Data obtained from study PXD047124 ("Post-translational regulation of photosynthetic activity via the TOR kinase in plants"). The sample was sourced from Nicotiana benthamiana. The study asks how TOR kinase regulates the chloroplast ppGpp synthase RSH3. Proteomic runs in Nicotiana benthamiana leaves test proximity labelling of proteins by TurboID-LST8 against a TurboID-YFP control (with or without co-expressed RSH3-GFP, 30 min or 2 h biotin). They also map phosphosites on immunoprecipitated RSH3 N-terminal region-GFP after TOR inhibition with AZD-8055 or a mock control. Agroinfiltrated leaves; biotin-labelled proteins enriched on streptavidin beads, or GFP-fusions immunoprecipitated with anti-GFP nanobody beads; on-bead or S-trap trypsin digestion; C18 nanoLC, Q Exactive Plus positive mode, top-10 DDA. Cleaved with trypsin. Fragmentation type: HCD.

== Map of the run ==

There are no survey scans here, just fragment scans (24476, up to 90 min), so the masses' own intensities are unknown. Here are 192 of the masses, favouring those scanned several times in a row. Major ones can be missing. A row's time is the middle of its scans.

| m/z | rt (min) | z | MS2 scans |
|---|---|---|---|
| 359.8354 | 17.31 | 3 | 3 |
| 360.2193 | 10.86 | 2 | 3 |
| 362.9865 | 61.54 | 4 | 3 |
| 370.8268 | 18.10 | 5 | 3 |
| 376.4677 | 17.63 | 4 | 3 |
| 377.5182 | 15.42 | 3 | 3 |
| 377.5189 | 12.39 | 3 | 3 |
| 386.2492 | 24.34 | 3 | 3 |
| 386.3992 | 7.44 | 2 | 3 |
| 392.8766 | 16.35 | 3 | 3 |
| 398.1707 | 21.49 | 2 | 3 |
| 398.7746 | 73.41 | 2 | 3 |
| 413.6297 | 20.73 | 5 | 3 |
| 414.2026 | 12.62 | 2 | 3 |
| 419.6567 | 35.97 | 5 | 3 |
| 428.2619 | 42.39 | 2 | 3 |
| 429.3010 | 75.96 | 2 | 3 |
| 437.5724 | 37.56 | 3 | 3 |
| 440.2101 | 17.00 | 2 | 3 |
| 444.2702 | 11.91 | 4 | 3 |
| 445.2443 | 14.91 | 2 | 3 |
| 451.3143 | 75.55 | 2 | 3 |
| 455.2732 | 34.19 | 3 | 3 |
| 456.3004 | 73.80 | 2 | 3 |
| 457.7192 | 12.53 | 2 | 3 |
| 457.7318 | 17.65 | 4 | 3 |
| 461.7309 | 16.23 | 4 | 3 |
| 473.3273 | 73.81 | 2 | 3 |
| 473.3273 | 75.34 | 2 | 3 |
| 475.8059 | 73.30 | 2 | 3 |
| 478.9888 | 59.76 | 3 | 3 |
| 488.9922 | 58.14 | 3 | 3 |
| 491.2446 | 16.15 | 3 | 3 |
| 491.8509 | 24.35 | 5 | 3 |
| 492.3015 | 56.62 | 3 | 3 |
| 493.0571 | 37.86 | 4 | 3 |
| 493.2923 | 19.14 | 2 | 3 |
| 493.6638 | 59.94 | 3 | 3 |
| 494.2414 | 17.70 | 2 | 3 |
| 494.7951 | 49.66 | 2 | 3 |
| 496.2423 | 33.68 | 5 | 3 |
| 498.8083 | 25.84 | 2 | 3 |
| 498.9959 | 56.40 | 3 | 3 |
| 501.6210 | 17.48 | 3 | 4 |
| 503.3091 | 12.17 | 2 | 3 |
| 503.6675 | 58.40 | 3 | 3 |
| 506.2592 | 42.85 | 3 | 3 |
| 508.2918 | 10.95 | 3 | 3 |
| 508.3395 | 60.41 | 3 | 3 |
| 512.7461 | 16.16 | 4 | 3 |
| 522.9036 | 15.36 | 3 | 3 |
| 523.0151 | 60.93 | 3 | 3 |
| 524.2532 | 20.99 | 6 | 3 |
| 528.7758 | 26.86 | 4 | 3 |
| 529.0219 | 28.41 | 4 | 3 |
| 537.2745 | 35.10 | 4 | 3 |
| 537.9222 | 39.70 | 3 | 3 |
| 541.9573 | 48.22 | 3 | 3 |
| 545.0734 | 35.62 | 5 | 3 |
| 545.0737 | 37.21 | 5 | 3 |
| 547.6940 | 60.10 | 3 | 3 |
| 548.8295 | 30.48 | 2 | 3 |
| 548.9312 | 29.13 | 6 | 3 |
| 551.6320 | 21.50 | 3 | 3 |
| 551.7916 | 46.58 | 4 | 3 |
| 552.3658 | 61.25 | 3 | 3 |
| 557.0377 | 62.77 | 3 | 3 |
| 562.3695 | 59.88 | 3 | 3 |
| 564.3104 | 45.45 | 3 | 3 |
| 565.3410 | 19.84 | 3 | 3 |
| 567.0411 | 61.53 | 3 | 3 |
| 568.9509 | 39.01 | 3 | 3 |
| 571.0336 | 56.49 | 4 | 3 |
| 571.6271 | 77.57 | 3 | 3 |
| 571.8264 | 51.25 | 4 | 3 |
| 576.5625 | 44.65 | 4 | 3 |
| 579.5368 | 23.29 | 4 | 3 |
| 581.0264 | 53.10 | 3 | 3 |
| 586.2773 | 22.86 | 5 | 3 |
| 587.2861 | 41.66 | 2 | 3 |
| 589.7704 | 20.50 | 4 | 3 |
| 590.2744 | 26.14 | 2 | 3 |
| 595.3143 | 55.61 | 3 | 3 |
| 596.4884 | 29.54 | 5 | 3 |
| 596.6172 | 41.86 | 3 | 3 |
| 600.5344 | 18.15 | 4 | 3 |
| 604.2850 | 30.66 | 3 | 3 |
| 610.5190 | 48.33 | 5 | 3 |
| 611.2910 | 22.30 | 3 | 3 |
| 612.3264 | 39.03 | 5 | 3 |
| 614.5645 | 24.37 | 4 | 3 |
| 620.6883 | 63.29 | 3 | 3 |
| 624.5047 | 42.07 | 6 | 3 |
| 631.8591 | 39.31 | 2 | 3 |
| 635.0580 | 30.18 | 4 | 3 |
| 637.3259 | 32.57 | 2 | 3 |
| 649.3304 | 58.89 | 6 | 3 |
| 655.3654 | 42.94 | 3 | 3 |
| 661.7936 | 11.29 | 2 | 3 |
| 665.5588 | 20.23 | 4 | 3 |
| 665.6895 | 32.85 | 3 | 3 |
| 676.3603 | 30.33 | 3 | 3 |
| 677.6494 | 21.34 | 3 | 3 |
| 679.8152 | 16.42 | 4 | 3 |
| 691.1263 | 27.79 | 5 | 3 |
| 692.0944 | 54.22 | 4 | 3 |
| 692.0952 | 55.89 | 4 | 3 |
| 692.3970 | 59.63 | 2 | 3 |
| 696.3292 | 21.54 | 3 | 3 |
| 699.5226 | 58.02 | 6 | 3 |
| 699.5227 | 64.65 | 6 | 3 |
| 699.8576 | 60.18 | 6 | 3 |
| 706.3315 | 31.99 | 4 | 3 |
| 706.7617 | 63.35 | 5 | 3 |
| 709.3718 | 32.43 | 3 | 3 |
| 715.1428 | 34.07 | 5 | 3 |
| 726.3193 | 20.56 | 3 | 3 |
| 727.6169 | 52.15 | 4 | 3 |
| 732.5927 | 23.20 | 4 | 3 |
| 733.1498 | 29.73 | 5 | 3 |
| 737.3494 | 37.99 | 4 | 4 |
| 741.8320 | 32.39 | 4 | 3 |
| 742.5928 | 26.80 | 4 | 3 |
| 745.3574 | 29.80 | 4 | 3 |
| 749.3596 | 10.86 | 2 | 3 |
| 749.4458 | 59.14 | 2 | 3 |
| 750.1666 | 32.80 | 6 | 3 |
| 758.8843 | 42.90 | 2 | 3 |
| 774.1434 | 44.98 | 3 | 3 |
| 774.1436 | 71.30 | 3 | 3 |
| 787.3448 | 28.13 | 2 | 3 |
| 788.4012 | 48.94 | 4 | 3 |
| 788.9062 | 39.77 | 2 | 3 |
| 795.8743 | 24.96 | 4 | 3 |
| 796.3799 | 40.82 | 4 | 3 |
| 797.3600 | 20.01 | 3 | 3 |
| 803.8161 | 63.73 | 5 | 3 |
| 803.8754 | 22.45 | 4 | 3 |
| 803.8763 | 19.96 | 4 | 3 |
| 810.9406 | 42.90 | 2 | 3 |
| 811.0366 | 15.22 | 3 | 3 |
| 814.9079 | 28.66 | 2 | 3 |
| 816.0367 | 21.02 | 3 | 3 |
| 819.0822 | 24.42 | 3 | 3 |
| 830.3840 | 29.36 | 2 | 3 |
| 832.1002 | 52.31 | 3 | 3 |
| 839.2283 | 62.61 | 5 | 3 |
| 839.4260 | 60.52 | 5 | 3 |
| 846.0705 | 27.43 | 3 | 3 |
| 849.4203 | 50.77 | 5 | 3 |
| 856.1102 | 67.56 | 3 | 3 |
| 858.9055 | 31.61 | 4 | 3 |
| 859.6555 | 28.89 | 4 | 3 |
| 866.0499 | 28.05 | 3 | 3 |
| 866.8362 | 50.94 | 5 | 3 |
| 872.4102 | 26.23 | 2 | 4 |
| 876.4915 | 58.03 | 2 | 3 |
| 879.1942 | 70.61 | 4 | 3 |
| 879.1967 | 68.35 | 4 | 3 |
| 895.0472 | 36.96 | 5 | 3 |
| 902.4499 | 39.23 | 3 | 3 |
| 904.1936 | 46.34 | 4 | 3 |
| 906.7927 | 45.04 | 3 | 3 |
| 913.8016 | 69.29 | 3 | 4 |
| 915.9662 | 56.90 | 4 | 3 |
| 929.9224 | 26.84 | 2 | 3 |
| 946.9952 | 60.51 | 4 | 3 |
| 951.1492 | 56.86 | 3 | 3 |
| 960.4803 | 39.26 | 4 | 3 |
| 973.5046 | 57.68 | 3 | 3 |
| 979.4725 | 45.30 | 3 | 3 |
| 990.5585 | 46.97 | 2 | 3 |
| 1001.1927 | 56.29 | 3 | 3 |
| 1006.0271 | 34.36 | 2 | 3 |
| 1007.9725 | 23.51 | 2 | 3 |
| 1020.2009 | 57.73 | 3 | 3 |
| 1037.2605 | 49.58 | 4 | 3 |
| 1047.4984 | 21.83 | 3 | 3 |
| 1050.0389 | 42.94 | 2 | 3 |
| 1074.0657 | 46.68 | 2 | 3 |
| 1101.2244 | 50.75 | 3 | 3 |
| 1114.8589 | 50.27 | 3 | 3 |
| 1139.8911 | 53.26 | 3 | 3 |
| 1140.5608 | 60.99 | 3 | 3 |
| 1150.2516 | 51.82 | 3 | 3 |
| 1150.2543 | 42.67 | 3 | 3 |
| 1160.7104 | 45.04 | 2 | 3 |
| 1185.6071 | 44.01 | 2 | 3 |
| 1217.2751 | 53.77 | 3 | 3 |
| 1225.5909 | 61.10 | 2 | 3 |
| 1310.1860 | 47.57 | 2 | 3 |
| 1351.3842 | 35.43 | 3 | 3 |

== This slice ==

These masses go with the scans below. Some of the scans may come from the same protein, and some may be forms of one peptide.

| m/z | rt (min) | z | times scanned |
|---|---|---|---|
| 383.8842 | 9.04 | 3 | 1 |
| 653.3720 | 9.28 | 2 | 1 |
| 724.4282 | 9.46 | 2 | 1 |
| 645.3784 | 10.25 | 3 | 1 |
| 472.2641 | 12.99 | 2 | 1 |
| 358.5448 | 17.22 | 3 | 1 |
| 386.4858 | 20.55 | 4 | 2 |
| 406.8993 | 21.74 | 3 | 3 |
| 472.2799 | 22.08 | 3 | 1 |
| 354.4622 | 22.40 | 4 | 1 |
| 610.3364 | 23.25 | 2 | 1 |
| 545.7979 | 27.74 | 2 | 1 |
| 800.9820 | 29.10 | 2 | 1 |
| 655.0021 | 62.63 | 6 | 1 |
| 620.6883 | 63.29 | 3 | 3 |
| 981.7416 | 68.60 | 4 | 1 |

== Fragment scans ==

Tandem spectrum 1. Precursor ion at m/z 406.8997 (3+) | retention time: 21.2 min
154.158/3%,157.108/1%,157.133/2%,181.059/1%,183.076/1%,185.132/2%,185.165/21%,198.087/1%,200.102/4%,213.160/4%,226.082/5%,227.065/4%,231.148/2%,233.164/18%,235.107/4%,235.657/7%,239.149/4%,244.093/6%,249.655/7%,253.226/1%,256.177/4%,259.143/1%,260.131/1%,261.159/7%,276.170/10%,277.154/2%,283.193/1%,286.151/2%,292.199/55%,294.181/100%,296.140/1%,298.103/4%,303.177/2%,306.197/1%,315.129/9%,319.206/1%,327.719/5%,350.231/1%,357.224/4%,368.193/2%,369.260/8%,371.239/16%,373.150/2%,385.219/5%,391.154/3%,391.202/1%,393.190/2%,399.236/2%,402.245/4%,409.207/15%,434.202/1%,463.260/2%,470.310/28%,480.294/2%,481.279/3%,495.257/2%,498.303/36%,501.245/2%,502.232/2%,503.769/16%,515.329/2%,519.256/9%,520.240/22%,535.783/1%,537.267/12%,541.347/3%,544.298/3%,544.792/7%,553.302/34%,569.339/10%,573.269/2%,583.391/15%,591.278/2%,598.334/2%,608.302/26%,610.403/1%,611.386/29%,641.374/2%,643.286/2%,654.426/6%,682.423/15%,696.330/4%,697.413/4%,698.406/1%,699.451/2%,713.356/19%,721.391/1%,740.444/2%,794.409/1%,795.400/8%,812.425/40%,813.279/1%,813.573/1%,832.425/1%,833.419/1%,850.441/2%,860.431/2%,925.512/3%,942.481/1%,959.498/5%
Assignments:
294.181,y2
409.207,y3
537.267,y4
608.302,y5
721.391,y6
503.769,y8^2
553.302,y9^2
213.160,b2
369.260,b3
185.132,b3^2
498.303,b4
249.655,b4^2
611.386,b5
306.197,b5^2
682.423,b6
925.512,b8
463.260,b8^2
276.170,y2-18
277.154,y2-17
519.256,y4-18
520.240,y4-17
260.131,y4-18^2
591.278,y5-17
296.140,y5-17^2
832.425,y7-18
495.257,y8-17^2
544.298,y9-18^2
544.792,y9-17^2
480.294,b4-18
481.279,b4-17
185.165,a2
470.310,a4
583.391,a5
654.426,a6
200.102,int(AQ)
244.093,int(QD)
256.177,int(VR)
286.151,int(RE)
315.129,int(AQD)
385.219,int(VRE)
399.236,int(REI)
Best match: LVREIAQDFK (0.99)
From: Histone H3.2 (B34, Q76MV0, Nicotiana tabacum) (or a close relative)

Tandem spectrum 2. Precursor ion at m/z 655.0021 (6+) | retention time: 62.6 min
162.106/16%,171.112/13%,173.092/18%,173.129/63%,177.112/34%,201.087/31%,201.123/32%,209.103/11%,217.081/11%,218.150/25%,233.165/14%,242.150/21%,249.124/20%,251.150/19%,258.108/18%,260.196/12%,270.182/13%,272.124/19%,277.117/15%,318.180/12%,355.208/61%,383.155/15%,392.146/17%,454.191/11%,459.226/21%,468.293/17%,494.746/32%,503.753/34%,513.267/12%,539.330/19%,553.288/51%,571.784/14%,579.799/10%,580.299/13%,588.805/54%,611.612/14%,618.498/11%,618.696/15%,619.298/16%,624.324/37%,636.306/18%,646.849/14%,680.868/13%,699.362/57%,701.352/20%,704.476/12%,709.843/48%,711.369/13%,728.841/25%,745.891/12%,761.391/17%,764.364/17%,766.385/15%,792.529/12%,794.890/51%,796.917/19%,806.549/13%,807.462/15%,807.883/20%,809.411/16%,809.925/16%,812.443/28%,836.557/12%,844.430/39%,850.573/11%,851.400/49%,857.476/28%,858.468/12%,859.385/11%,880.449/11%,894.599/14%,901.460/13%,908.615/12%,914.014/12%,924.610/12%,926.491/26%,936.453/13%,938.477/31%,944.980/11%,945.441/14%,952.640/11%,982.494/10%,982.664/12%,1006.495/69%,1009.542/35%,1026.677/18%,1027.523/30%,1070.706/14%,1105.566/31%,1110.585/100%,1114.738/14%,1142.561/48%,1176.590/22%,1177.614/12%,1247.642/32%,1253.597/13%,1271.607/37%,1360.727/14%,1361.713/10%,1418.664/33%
Assignments:
218.150,y2
355.208,y3
468.293,y4
539.330,y5
699.362,y6
812.443,y7
926.491,y8
1027.523,y9
1142.561,y10
571.784,y10^2
1271.607,y11
636.306,y11^2
1418.664,y12
709.843,y12^2
766.385,y13^2
794.890,y14^2
844.430,y15^2
982.494,y17^2
217.081,b2
761.391,b6
1006.495,b9
503.753,b9^2
1105.566,b10
553.288,b10^2
1176.590,b11
588.805,b11^2
1247.642,b12
624.324,b12^2
1360.727,b13
680.868,b13^2
809.411,b15^2
880.449,b17^2
944.980,b18^2
201.123,y2-17
1009.542,y9-18
1253.597,y11-18
459.226,b8-18^2
494.746,b9-18^2
579.799,b11-18^2
580.299,b11-17^2
936.453,b18-17^2
171.112,int(AV)
173.092,int(EA-28)
201.087,int(EA)
209.103,int(HA)
242.150,int(LQ)
249.124,int(FE-28)
251.150,int(IH)
258.108,int(QE)
270.182,int(LVG)
272.124,int(EAA)
277.117,int(FE)
318.180,int(GLF)
392.146,int(FED)
Best match: TDLRFQSSAVAALQEAAEAYLVGLFEDTNLC(+57.02)AIHAK isolated at M+2 (0.99)
From: Histone H3.2 (B34, Q76MV0, Nicotiana tabacum)

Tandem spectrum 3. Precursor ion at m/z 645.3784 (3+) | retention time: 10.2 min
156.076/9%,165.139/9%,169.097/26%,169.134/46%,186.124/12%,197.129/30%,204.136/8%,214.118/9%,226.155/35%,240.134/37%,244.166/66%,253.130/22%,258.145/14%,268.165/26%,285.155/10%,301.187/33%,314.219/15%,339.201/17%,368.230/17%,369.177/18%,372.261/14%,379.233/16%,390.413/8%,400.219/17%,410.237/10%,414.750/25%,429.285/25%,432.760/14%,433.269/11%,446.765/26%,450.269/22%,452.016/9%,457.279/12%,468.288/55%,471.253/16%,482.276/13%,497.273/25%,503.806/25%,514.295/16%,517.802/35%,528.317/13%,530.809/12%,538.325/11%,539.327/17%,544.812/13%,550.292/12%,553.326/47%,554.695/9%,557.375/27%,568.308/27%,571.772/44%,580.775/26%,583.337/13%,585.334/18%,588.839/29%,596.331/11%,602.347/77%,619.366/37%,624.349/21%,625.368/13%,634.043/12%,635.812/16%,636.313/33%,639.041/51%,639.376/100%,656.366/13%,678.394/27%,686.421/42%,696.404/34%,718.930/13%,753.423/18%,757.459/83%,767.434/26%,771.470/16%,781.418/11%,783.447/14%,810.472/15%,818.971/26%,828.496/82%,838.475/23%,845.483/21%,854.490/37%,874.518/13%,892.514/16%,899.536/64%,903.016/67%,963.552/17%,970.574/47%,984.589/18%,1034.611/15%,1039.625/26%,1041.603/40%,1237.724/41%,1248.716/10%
Assignments: no assignments
Best match: no confident match

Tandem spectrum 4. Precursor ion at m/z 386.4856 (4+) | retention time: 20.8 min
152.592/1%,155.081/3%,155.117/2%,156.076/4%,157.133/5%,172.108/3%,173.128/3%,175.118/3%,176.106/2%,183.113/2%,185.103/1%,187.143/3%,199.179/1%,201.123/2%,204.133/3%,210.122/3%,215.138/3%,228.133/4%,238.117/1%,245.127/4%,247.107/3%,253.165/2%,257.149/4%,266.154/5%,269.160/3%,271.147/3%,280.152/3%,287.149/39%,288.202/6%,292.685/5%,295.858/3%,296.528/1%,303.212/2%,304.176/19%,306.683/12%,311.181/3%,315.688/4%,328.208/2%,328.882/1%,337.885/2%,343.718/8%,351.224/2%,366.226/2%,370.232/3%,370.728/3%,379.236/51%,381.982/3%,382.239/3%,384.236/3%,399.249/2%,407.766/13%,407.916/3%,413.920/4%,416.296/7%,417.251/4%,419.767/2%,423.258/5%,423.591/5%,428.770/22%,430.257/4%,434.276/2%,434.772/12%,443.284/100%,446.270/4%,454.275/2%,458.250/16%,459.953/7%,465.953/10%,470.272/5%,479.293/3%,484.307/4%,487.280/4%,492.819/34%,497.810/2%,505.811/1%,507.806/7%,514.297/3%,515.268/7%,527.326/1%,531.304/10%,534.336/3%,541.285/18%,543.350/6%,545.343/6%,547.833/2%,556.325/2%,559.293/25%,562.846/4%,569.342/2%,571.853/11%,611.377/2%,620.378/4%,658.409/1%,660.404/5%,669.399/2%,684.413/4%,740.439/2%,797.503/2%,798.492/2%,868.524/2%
Assignments:
303.212,y2
416.296,y3
545.343,y4
351.224,y5^2
407.766,y6^2
443.284,y7^2
295.858,y7^3
492.819,y8^2
328.882,y8^3
571.853,y10^2
620.378,y11^2
413.920,y11^3
465.953,y12^3
304.176,b2
152.592,b2^2
458.250,b4
559.293,b5
280.152,b5^2
527.326,y4-18
684.413,y5-17
797.503,y6-17
399.249,y6-17^2
868.524,y7-17
434.276,y7-18^2
434.772,y7-17^2
484.307,y8-17^2
534.336,y9-18^2
562.846,y10-18^2
611.377,y11-18^2
287.149,b2-17
541.285,b5-18
271.147,b5-18^2
430.257,a4
531.304,a5
381.982,parent-18^4
155.081,int(PG)
173.128,int(TV-28)
183.113,int(TV-18)
201.123,int(TV)
311.181,int(RPG)
470.272,int(ALRE)
Best match: FRPGTVALREIRK (0.99)
From: Histone H3.2 (B34, Q76MV0, Nicotiana tabacum)

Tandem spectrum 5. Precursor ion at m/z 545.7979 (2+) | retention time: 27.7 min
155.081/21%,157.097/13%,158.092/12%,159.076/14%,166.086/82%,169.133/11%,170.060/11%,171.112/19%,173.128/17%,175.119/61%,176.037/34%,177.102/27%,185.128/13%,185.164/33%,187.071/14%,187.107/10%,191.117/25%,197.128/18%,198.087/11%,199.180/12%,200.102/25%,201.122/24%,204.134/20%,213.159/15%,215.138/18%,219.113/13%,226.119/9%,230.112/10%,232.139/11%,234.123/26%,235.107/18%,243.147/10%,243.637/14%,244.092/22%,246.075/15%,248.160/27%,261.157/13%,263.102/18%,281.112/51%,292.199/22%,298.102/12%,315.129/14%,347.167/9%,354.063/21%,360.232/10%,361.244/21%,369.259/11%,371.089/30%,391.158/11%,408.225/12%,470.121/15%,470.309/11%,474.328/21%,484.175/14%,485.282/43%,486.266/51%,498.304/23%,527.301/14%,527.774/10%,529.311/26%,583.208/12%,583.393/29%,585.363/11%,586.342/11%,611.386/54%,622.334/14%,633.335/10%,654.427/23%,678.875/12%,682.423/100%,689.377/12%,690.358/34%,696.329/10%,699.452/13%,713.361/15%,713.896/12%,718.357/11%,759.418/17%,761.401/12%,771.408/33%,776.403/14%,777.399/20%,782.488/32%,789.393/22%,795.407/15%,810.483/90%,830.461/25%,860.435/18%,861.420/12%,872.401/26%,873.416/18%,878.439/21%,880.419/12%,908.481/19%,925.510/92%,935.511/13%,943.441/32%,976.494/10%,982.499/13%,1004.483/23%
Compared with scan 1, the neutral mass is about 128.10 Da lighter. Shared peaks include scan 1's b2, b3, b4, b5, b6 and b8. Shifted by that mass: that scan's y2 to 166.086 (y1 here), y3 to 281.112 (y2 here).
Assignments:
166.086,y1
281.112,y2
878.439,y7
213.159,b2
369.259,b3
498.304,b4
611.386,b5
682.423,b6
810.483,b7
925.510,b8
263.102,y2-18
391.158,y3-18
908.481,b8-17
185.164,a2
470.309,a4
583.393,a5
654.427,a6
782.488,a7
315.129,int(AQD)
Best match: LVREIAQDF (0.99)
From: Histone H3.2 (B34, Q76MV0, Nicotiana tabacum) (or a close relative)

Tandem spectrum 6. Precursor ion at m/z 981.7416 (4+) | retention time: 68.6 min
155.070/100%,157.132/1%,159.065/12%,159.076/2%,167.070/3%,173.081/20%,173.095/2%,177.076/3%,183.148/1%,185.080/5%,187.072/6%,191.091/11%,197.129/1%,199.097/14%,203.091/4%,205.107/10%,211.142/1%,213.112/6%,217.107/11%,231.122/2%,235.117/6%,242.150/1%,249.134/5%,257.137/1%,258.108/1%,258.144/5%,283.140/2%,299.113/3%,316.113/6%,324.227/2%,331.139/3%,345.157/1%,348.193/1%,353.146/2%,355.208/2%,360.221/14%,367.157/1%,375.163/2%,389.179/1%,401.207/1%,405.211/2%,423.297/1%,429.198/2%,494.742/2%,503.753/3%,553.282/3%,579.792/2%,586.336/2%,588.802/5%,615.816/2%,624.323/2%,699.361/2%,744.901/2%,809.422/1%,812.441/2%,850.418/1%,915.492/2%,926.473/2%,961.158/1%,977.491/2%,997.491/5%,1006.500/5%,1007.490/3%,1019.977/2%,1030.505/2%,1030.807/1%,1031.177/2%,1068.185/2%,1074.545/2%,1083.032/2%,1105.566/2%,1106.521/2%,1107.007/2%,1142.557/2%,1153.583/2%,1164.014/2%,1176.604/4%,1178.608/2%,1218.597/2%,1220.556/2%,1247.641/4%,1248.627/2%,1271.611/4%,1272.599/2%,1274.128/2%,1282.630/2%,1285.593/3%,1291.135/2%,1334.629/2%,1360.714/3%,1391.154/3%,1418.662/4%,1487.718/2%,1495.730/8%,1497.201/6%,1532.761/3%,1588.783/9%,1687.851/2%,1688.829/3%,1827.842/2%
Assignments:
355.208,y3
699.361,y6
812.441,y7
926.473,y8
1142.557,y10
1271.611,y11
1418.662,y12
1588.783,y14
1687.851,y15
1153.583,y21^2
1282.630,y23^2
1006.500,b9
503.753,b9^2
1105.566,b10
553.282,b10^2
1176.604,b11
588.802,b11^2
1247.641,b12
624.323,b12^2
1360.714,b13
1274.128,y23-17^2
494.742,b9-18^2
579.792,b11-18^2
615.816,b12-17^2
977.491,parent-17^4
Best match: TDLRFQSSAVAALQ(+0.98)EAAEAYLVGLFEDTNLC(+57.02)AIHAK (0.20) / TDLRFQSSAVAALQEAAEAYLVGLFEDTNLC(+57.02)AIHAK isolated at M+1 (0.15)
From: Histone H3.2 (B34, Q76MV0, Nicotiana tabacum), if the peptide is right

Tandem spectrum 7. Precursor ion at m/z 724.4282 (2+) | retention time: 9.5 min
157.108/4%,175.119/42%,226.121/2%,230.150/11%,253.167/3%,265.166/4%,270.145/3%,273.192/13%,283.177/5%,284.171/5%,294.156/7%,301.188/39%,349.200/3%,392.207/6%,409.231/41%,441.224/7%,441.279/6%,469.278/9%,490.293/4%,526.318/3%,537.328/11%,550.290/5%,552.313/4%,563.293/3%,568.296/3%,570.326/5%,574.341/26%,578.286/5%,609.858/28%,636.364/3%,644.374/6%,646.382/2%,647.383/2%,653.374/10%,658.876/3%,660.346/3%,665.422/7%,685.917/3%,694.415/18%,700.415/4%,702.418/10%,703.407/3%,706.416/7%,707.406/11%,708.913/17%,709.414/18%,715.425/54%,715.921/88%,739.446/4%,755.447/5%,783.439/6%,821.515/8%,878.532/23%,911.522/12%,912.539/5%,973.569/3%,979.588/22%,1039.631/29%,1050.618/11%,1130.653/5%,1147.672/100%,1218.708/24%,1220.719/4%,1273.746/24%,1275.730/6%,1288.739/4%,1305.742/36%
Assignments:
175.119,y1
409.231,y3
537.328,y4
665.422,y5
821.515,y7
878.532,y8
979.588,y9
490.293,y9^2
1050.618,y10
1147.672,y11
574.341,y11^2
1218.708,y12
609.858,y12^2
1305.742,y13
653.374,y13^2
230.150,b2
301.188,b3
469.278,b5
570.326,b6
783.439,b9
1039.631,b11
1273.746,b13
157.108,y1-18
392.207,y3-17
1130.653,y11-17
644.374,y13-18^2
283.177,b3-18
552.313,b6-18
273.192,a3
755.447,a9
715.425,parent-18^2
715.921,parent-17^2
270.145,int(PAT)
Best match: K(+14.02)SAPATGGVKKPHR (0.90)
From: Histone H3.2 (B34, Q76MV0, Nicotiana tabacum)

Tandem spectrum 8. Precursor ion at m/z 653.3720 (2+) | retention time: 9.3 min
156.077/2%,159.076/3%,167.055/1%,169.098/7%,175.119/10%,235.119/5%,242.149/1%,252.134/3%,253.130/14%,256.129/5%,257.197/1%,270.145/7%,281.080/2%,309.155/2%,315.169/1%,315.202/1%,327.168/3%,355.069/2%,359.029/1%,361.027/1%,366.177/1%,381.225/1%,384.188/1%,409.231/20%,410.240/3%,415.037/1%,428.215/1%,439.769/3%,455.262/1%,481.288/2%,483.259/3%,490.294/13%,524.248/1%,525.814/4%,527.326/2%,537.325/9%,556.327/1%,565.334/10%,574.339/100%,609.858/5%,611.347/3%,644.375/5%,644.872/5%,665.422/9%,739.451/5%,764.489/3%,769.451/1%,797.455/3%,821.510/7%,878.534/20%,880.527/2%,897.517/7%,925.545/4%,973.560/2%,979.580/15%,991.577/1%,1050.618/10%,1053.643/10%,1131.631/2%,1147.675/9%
Against scan 7, this peptide measures about 142.11 Da lighter. Recurring here: scan 7's y7, y8, y9, y9^2, y10, y11, y11^2 and y12^2. Shifted by that mass: scan 7's b3 to 159.076 (b2 here), b5 to 327.168 (b4 here), b6 to 428.215 (b5 here), b11 to 897.517 (b10 here), b13 to 1131.631 (b12 here).
Assignments:
175.119,y1
409.231,y3
537.325,y4
665.422,y5
764.489,y6
821.510,y7
878.534,y8
439.769,y8^2
979.580,y9
490.294,y9^2
1050.618,y10
525.814,y10^2
1147.675,y11
574.339,y11^2
609.858,y12^2
159.076,b2
256.129,b3
327.168,b4
428.215,b5
897.517,b10
1131.631,b12
481.288,y9-18^2
565.334,y11-18^2
309.155,b4-18
524.248,b7-18
644.375,parent-18^2
169.098,int(AP)
235.119,int(PH)
252.134,int(PAT-18)
257.197,int(KK)
270.145,int(PAT)
315.169,int(TGGV)
384.188,int(PATGG)
483.259,int(PATGGV)
644.872,parent-18^2 13C
Best match: SAPATGGVKKPHR (0.99)
From: Histone H3.2 (B34, Q76MV0, Nicotiana tabacum)

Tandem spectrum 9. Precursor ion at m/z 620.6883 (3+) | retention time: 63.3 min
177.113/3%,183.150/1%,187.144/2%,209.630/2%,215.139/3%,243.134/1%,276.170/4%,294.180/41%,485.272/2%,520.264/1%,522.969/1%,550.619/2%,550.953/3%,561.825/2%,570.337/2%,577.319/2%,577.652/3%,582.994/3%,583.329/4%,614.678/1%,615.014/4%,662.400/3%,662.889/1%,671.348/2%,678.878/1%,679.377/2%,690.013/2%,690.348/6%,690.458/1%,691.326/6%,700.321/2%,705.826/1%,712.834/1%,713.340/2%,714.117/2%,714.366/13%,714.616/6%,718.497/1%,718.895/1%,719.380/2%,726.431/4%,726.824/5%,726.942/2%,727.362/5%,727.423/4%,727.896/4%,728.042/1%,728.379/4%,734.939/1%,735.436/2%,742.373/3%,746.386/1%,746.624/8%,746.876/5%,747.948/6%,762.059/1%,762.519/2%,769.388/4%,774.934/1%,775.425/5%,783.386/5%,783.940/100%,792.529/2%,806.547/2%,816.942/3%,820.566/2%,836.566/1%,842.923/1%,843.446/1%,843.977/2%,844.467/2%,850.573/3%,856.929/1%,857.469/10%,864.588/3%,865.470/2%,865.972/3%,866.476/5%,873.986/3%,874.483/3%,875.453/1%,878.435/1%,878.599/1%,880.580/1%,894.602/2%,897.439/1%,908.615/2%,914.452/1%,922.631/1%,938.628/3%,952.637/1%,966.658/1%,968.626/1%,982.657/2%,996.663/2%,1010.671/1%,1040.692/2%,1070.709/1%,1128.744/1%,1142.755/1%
Assignments:
294.180,y2
873.986,y14^2
582.994,y14^3
570.337,b9^2
662.400,b11^2
726.431,b12^2
783.940,b13^2
857.469,b14^2
276.170,y2-18
679.377,y11-17^2
816.942,y13-17^2
865.470,y14-17^2
561.825,b9-17^2
774.934,b13-18^2
775.425,b13-17^2
183.150,a2
614.678,parent-18^3
615.014,parent-17^3
215.139,int(EI-28)
243.134,int(EI)
583.329,y14^3 13C
865.972,y14-17^2 13C
866.476,y14-17^2 13C2
874.483,y14^2 13C
Best match: LPFQRLVREIAQDFK (0.40)
From: Histone H3.2 (B34, Q76MV0, Nicotiana tabacum) (or a close relative), if the peptide is right

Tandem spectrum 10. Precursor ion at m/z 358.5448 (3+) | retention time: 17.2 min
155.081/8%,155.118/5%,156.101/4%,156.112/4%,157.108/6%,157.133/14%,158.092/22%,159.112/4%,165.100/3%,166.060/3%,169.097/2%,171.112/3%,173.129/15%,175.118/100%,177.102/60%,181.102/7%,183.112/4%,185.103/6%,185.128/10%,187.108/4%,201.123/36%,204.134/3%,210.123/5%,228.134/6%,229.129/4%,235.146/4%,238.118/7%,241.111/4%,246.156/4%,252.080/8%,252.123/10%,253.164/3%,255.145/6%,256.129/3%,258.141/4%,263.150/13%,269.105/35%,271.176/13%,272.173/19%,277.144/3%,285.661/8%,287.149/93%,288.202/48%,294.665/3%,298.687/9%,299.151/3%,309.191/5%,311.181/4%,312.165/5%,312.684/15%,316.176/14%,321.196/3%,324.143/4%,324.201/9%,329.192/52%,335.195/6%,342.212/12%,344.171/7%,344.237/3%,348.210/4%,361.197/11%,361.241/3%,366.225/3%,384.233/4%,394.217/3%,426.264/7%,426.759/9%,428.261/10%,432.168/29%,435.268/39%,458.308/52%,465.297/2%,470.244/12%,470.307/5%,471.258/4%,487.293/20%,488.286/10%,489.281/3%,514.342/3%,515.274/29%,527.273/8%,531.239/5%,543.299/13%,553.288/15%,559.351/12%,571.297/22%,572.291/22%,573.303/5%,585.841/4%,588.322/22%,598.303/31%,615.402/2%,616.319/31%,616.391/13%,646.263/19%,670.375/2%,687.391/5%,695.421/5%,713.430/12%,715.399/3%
Assignments:
175.118,y1
288.202,y2
458.308,y4
559.351,y5
713.430,y7
435.268,y8^2
361.197,b2
181.102,b2^2
515.274,b4
258.141,b4^2
616.319,b5
157.108,y1-18
158.092,y1-17
271.176,y2-17
342.212,y3-17
695.421,y7-18
348.210,y7-18^2
426.264,y8-18^2
426.759,y8-17^2
344.171,b2-17
598.303,b5-18
177.102,a1
588.322,a5
155.081,int(PG)
157.133,int(AL-28)
171.112,int(VA)
173.129,int(TV-28)
183.112,int(TV-18)
185.128,int(AL)
201.123,int(TV)
238.118,int(PGT-18)
256.129,int(PGT)
311.181,int(RPG)
Best match: (+57.02)-FRPGTVALR (0.90)
From: Histone H3.2 (B34, Q76MV0, Nicotiana tabacum)

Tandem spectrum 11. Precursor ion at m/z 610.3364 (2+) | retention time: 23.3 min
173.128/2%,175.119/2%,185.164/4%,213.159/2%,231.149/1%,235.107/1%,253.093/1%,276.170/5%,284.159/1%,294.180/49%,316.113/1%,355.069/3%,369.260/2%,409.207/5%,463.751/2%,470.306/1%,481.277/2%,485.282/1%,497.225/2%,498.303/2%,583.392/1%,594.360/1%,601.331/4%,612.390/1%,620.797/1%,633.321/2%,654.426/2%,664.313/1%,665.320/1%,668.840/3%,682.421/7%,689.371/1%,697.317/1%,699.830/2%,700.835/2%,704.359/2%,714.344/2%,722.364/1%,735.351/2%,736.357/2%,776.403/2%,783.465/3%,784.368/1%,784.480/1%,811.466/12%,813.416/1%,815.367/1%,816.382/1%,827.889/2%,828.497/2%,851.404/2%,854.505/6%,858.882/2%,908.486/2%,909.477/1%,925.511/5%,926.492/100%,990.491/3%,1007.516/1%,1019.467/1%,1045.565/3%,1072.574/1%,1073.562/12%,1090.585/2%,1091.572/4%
Relative to scan 1, this peptide measures about 0.98 Da heavier. Recurring here: that scan's b2, b3, b4, b6, y2 and y3. Moved by the same mass, divided by the ion's charge: that scan's b8 to 926.492, b8^2 to 463.751, y6 to 722.364.
Assignments:
294.180,y2
409.207,y3
722.364,y6
1007.516,y8
213.159,b2
369.260,b3
498.303,b4
682.421,b6
811.466,b7
926.492,b8
463.751,b8^2
1073.562,b9
276.170,y2-18
704.359,y6-18
990.491,y8-17
481.277,b4-17
594.360,b5-17
908.486,b8-18
185.164,a2
470.306,a4
654.426,a6
783.465,a7
1045.565,a9
601.331,parent-18^2
316.113,int(AQ(+0.98)D)
Best match: LVREIAQ(+0.98)DFK (0.99)
From: Histone H3.2 (B34, Q76MV0, Nicotiana tabacum) (or a close relative)

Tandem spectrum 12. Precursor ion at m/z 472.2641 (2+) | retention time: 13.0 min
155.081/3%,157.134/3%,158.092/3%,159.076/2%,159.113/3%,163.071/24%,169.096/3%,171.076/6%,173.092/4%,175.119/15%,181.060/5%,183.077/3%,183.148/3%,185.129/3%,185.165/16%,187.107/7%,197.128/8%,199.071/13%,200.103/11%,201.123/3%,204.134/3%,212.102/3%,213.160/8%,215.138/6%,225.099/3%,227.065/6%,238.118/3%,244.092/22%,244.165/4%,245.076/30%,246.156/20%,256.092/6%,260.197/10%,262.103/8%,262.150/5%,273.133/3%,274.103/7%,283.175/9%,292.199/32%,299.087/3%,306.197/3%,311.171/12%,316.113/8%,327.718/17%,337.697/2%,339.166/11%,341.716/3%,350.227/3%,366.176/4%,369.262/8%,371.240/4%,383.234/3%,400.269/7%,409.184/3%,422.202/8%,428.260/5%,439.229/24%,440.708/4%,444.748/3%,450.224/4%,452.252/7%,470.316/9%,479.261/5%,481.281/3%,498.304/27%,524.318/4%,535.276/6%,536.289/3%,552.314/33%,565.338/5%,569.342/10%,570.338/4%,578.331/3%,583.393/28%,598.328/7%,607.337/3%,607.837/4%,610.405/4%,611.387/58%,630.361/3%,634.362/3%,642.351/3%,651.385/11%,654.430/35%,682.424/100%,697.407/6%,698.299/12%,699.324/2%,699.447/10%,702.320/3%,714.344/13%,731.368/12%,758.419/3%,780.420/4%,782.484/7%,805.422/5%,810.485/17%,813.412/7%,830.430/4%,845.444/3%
Against scan 5, this peptide measures about 147.07 Da lighter. Shared peaks include that scan's b2, b3, b4, b5, b6 and b7. Moved by the same mass: scan 5's y7 to 731.368 (y6 here).
Assignments:
262.103,y2
731.368,y6
830.430,y7
213.160,b2
369.262,b3
498.304,b4
611.387,b5
306.197,b5^2
682.424,b6
341.716,b6^2
810.485,b7
244.092,y2-18
245.076,y2-17
316.113,y3-17
714.344,y6-17
813.412,y7-17
481.281,b4-17
185.165,a2
583.393,a5
654.430,a6
782.484,a7
Best match: LVREIAQD (0.99)
From: Histone H3.2 (B34, Q76MV0, Nicotiana tabacum) (or a close relative)

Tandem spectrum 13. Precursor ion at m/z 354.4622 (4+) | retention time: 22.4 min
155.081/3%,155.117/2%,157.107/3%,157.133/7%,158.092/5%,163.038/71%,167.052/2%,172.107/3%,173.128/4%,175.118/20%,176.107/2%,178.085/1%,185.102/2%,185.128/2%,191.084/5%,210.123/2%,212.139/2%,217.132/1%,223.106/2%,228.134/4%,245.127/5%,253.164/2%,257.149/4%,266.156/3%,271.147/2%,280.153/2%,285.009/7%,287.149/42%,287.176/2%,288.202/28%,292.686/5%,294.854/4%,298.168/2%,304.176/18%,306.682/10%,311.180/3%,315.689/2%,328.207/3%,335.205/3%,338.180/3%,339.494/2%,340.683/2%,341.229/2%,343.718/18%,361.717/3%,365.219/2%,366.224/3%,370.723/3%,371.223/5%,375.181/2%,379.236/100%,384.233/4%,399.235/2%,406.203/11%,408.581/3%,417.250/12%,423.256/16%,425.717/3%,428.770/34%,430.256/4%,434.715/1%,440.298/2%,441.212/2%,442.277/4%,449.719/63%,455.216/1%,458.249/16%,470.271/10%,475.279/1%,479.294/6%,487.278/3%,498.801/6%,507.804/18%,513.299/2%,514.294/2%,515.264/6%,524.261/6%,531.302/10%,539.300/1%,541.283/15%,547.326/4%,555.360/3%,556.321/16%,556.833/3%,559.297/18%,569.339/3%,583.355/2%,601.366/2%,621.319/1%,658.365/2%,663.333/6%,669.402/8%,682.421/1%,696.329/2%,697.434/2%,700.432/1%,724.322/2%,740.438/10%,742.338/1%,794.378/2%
Relative to scan 4, the neutral mass is about 128.09 Da lighter. Shared peaks include scan 4's b2, b4, b5 and b5^2. Moved by the same mass, divided by the ion's charge: that scan's y2 to 175.118 (y1 here), y3 to 288.202 (y2 here), y5^2 to 287.176 (y4^2 here), y6^2 to 343.718 (y5^2 here), y7^2 to 379.236 (y6^2 here).
Assignments:
175.118,y1
288.202,y2
287.176,y4^2
343.718,y5^2
379.236,y6^2
428.770,y7^2
479.294,y8^2
507.804,y9^2
371.223,y10^3
423.256,y11^3
304.176,b2
458.249,b4
559.297,b5
280.153,b5^2
658.365,b6
157.107,y1-18
158.092,y1-17
399.235,y3-18
556.321,y4-17
669.402,y5-17
335.205,y5-17^2
740.438,y6-17
370.723,y6-17^2
498.801,y9-18^2
547.326,y10-18^2
287.149,b2-17
541.283,b5-18
271.147,b5-18^2
430.256,a4
531.302,a5
155.081,int(PG)
157.133,int(AL-28)
185.128,int(AL)
311.180,int(RPG)
341.229,int(ALR)
440.298,int(VALR)
470.271,int(ALRE)
Best match: FRPGTVALREIR (0.99)
From: Histone H3.2 (B34, Q76MV0, Nicotiana tabacum)

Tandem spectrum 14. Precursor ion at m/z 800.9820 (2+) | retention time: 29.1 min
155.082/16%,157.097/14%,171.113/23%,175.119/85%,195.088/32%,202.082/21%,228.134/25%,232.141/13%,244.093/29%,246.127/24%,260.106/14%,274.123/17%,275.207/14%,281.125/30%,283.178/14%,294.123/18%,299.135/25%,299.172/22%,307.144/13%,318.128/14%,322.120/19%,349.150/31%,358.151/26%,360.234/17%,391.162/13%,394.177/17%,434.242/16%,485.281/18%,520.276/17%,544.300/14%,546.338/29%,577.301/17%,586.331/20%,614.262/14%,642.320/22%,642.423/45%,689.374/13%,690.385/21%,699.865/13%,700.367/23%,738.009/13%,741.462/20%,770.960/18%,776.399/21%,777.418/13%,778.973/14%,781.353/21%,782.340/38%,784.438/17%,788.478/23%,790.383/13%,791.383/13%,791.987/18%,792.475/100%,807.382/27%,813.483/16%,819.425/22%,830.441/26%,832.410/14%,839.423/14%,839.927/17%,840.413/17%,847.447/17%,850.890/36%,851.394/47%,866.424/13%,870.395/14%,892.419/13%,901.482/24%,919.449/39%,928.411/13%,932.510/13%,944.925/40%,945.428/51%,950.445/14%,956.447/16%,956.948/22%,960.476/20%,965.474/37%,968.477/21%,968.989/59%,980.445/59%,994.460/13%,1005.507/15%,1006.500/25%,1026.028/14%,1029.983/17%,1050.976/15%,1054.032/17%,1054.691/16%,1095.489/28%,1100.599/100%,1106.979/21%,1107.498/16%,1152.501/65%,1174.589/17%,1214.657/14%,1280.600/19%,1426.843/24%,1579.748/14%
Assignments:
175.119,y1
788.478,y6
642.423,y10^2
318.128,b3
544.300,b5
813.483,b7
1426.843,b12
Best match: STELLIRKLPFQR (0.80)
From: Histone H3.2 (B34, Q76MV0, Nicotiana tabacum) (or a close relative), if the peptide is right

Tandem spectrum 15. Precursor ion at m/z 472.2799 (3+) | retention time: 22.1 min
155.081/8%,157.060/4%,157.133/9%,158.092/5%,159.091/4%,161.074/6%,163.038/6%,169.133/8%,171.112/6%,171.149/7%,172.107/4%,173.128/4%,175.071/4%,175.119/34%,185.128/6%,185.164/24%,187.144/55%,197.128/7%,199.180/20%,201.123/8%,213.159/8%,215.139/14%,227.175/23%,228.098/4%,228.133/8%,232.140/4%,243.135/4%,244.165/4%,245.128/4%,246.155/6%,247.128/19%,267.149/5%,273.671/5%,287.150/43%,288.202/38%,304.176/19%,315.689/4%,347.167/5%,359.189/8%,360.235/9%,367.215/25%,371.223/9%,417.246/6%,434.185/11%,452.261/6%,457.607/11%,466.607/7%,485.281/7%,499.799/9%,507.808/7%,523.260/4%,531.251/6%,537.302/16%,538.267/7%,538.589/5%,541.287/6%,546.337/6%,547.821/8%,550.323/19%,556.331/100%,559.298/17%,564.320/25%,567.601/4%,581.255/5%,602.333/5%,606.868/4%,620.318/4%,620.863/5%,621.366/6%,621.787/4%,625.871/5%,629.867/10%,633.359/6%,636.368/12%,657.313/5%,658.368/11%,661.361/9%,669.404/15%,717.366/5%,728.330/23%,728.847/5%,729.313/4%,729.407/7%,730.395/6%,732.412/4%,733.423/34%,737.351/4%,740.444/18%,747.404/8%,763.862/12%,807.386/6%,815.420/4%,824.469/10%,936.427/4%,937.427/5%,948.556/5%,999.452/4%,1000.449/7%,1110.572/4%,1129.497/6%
The same neutral mass as scan 13, at another charge and at about the same time. The peaks in common include that scan's b2, b5, b6, y1, y2, y9^2 and y10^3.
Assignments:
175.119,y1
288.202,y2
417.246,y3
507.808,y9^2
556.331,y10^2
371.223,y10^3
304.176,b2
559.298,b5
658.368,b6
729.407,b7
499.799,b9^2
564.320,b10^2
620.863,b11^2
158.092,y1-17
669.404,y5-17
740.444,y6-17
547.821,y10-17^2
625.871,y11-17^2
287.150,b2-17
541.287,b5-18
824.469,b8-18
466.607,parent-17^3
621.366,b11^2 13C
Best match: FRPGTVALREIR (0.99)
From: Histone H3.2 (B34, Q76MV0, Nicotiana tabacum)

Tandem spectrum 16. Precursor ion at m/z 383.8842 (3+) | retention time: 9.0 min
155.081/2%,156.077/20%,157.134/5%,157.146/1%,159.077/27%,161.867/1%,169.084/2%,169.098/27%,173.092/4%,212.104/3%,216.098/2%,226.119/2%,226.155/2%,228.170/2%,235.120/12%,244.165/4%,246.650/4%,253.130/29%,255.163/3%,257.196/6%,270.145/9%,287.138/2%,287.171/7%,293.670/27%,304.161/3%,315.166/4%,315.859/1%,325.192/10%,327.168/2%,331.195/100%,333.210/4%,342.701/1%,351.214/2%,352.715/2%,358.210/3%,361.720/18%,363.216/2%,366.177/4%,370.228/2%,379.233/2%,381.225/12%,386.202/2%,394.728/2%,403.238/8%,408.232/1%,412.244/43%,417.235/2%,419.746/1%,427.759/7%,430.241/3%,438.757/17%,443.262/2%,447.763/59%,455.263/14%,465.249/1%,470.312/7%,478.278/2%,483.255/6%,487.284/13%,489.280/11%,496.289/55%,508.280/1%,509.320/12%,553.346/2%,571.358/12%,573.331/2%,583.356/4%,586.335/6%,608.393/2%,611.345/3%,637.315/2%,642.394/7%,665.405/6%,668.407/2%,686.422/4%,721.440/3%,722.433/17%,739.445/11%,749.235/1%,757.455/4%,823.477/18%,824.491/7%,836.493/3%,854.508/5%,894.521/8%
Compared with scan 8, the neutral mass is about 156.10 Da lighter. Recurring here: scan 8's b2 and b4. Moved by the same mass: that scan's y3 to 253.130 (y2 here), y4 to 381.225 (y3 here), y5 to 509.320 (y4 here), y6 to 608.393 (y5 here), y7 to 665.405 (y6 here).
Assignments:
156.077,y1
253.130,y2
381.225,y3
509.320,y4
255.163,y4^2
608.393,y5
665.405,y6
333.210,y6^2
722.433,y7
361.720,y7^2
823.477,y8
412.244,y8^2
894.521,y9
447.763,y9^2
496.289,y10^2
331.195,y10^3
159.077,b2
327.168,b4
235.120,y2-18
363.216,y3-18
246.650,y4-17^2
403.238,y8-18^2
438.757,y9-18^2
487.284,y10-18^2
489.280,b11-17^2
155.081,int(AT-18)
169.098,int(AP)
173.092,int(AT)
216.098,int(TGG)
226.155,int(KP)
228.170,int(VK)
257.196,int(KK)
270.145,int(PAT)
287.138,int(ATGG)
315.166,int(TGGV)
483.255,int(PATGGV)
Best match: SAPATGGVKKPH (0.99)
From: Histone H3.2 (B34, Q76MV0, Nicotiana tabacum)

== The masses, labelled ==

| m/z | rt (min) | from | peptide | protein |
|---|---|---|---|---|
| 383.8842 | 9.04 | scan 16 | SAPATGGVKKPH | B34 |
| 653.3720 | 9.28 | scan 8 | SAPATGGVKKPHR | B34 |
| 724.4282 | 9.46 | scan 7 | K(+14.02)SAPATGGVKKPHR | B34 |
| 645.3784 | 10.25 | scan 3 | not assigned | - |
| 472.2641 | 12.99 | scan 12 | LVREIAQD | B34 (or a close relative) |
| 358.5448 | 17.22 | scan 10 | (+57.02)-FRPGTVALR | B34 |
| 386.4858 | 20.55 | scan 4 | FRPGTVALREIRK | B34 |
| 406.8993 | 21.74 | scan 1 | LVREIAQDFK | B34 (or a close relative) |
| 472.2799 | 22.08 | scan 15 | FRPGTVALREIR | B34 |
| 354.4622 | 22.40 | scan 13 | FRPGTVALREIR | B34 |
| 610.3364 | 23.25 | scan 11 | LVREIAQ(+0.98)DFK | B34 (or a close relative) |
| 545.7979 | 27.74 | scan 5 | LVREIAQDF | B34 (or a close relative) |
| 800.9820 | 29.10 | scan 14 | STELLIRKLPFQR (uncertain) | B34 (or a close relative), if the peptide is right |
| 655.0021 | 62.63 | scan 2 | TDLRFQSSAVAALQEAAEAYLVGLFEDTNLC(+57.02)AIHAK isolated at M+2 | B34 |
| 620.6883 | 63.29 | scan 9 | LPFQRLVREIAQDFK (only a guess) | B34 (or a close relative), if the peptide is right |
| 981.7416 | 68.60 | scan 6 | TDLRFQSSAVAALQ(+0.98)EAAEAYLVGLFEDTNLC(+57.02)AIHAK (only a guess) | B34, if the peptide is right |

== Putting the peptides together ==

- Scans 1, 2, 4, 5, 7, 8, 10, 11, 12, 13, 15 and 16: 10 peptides of Histone H3.2 (B34, Q76MV0, Nicotiana tabacum). These scans cover residues 28-54 and 71-116 of its 136 residues. 3 of the peptides could also come from a close relative. Scans 6, 9 and 14 may belong here too.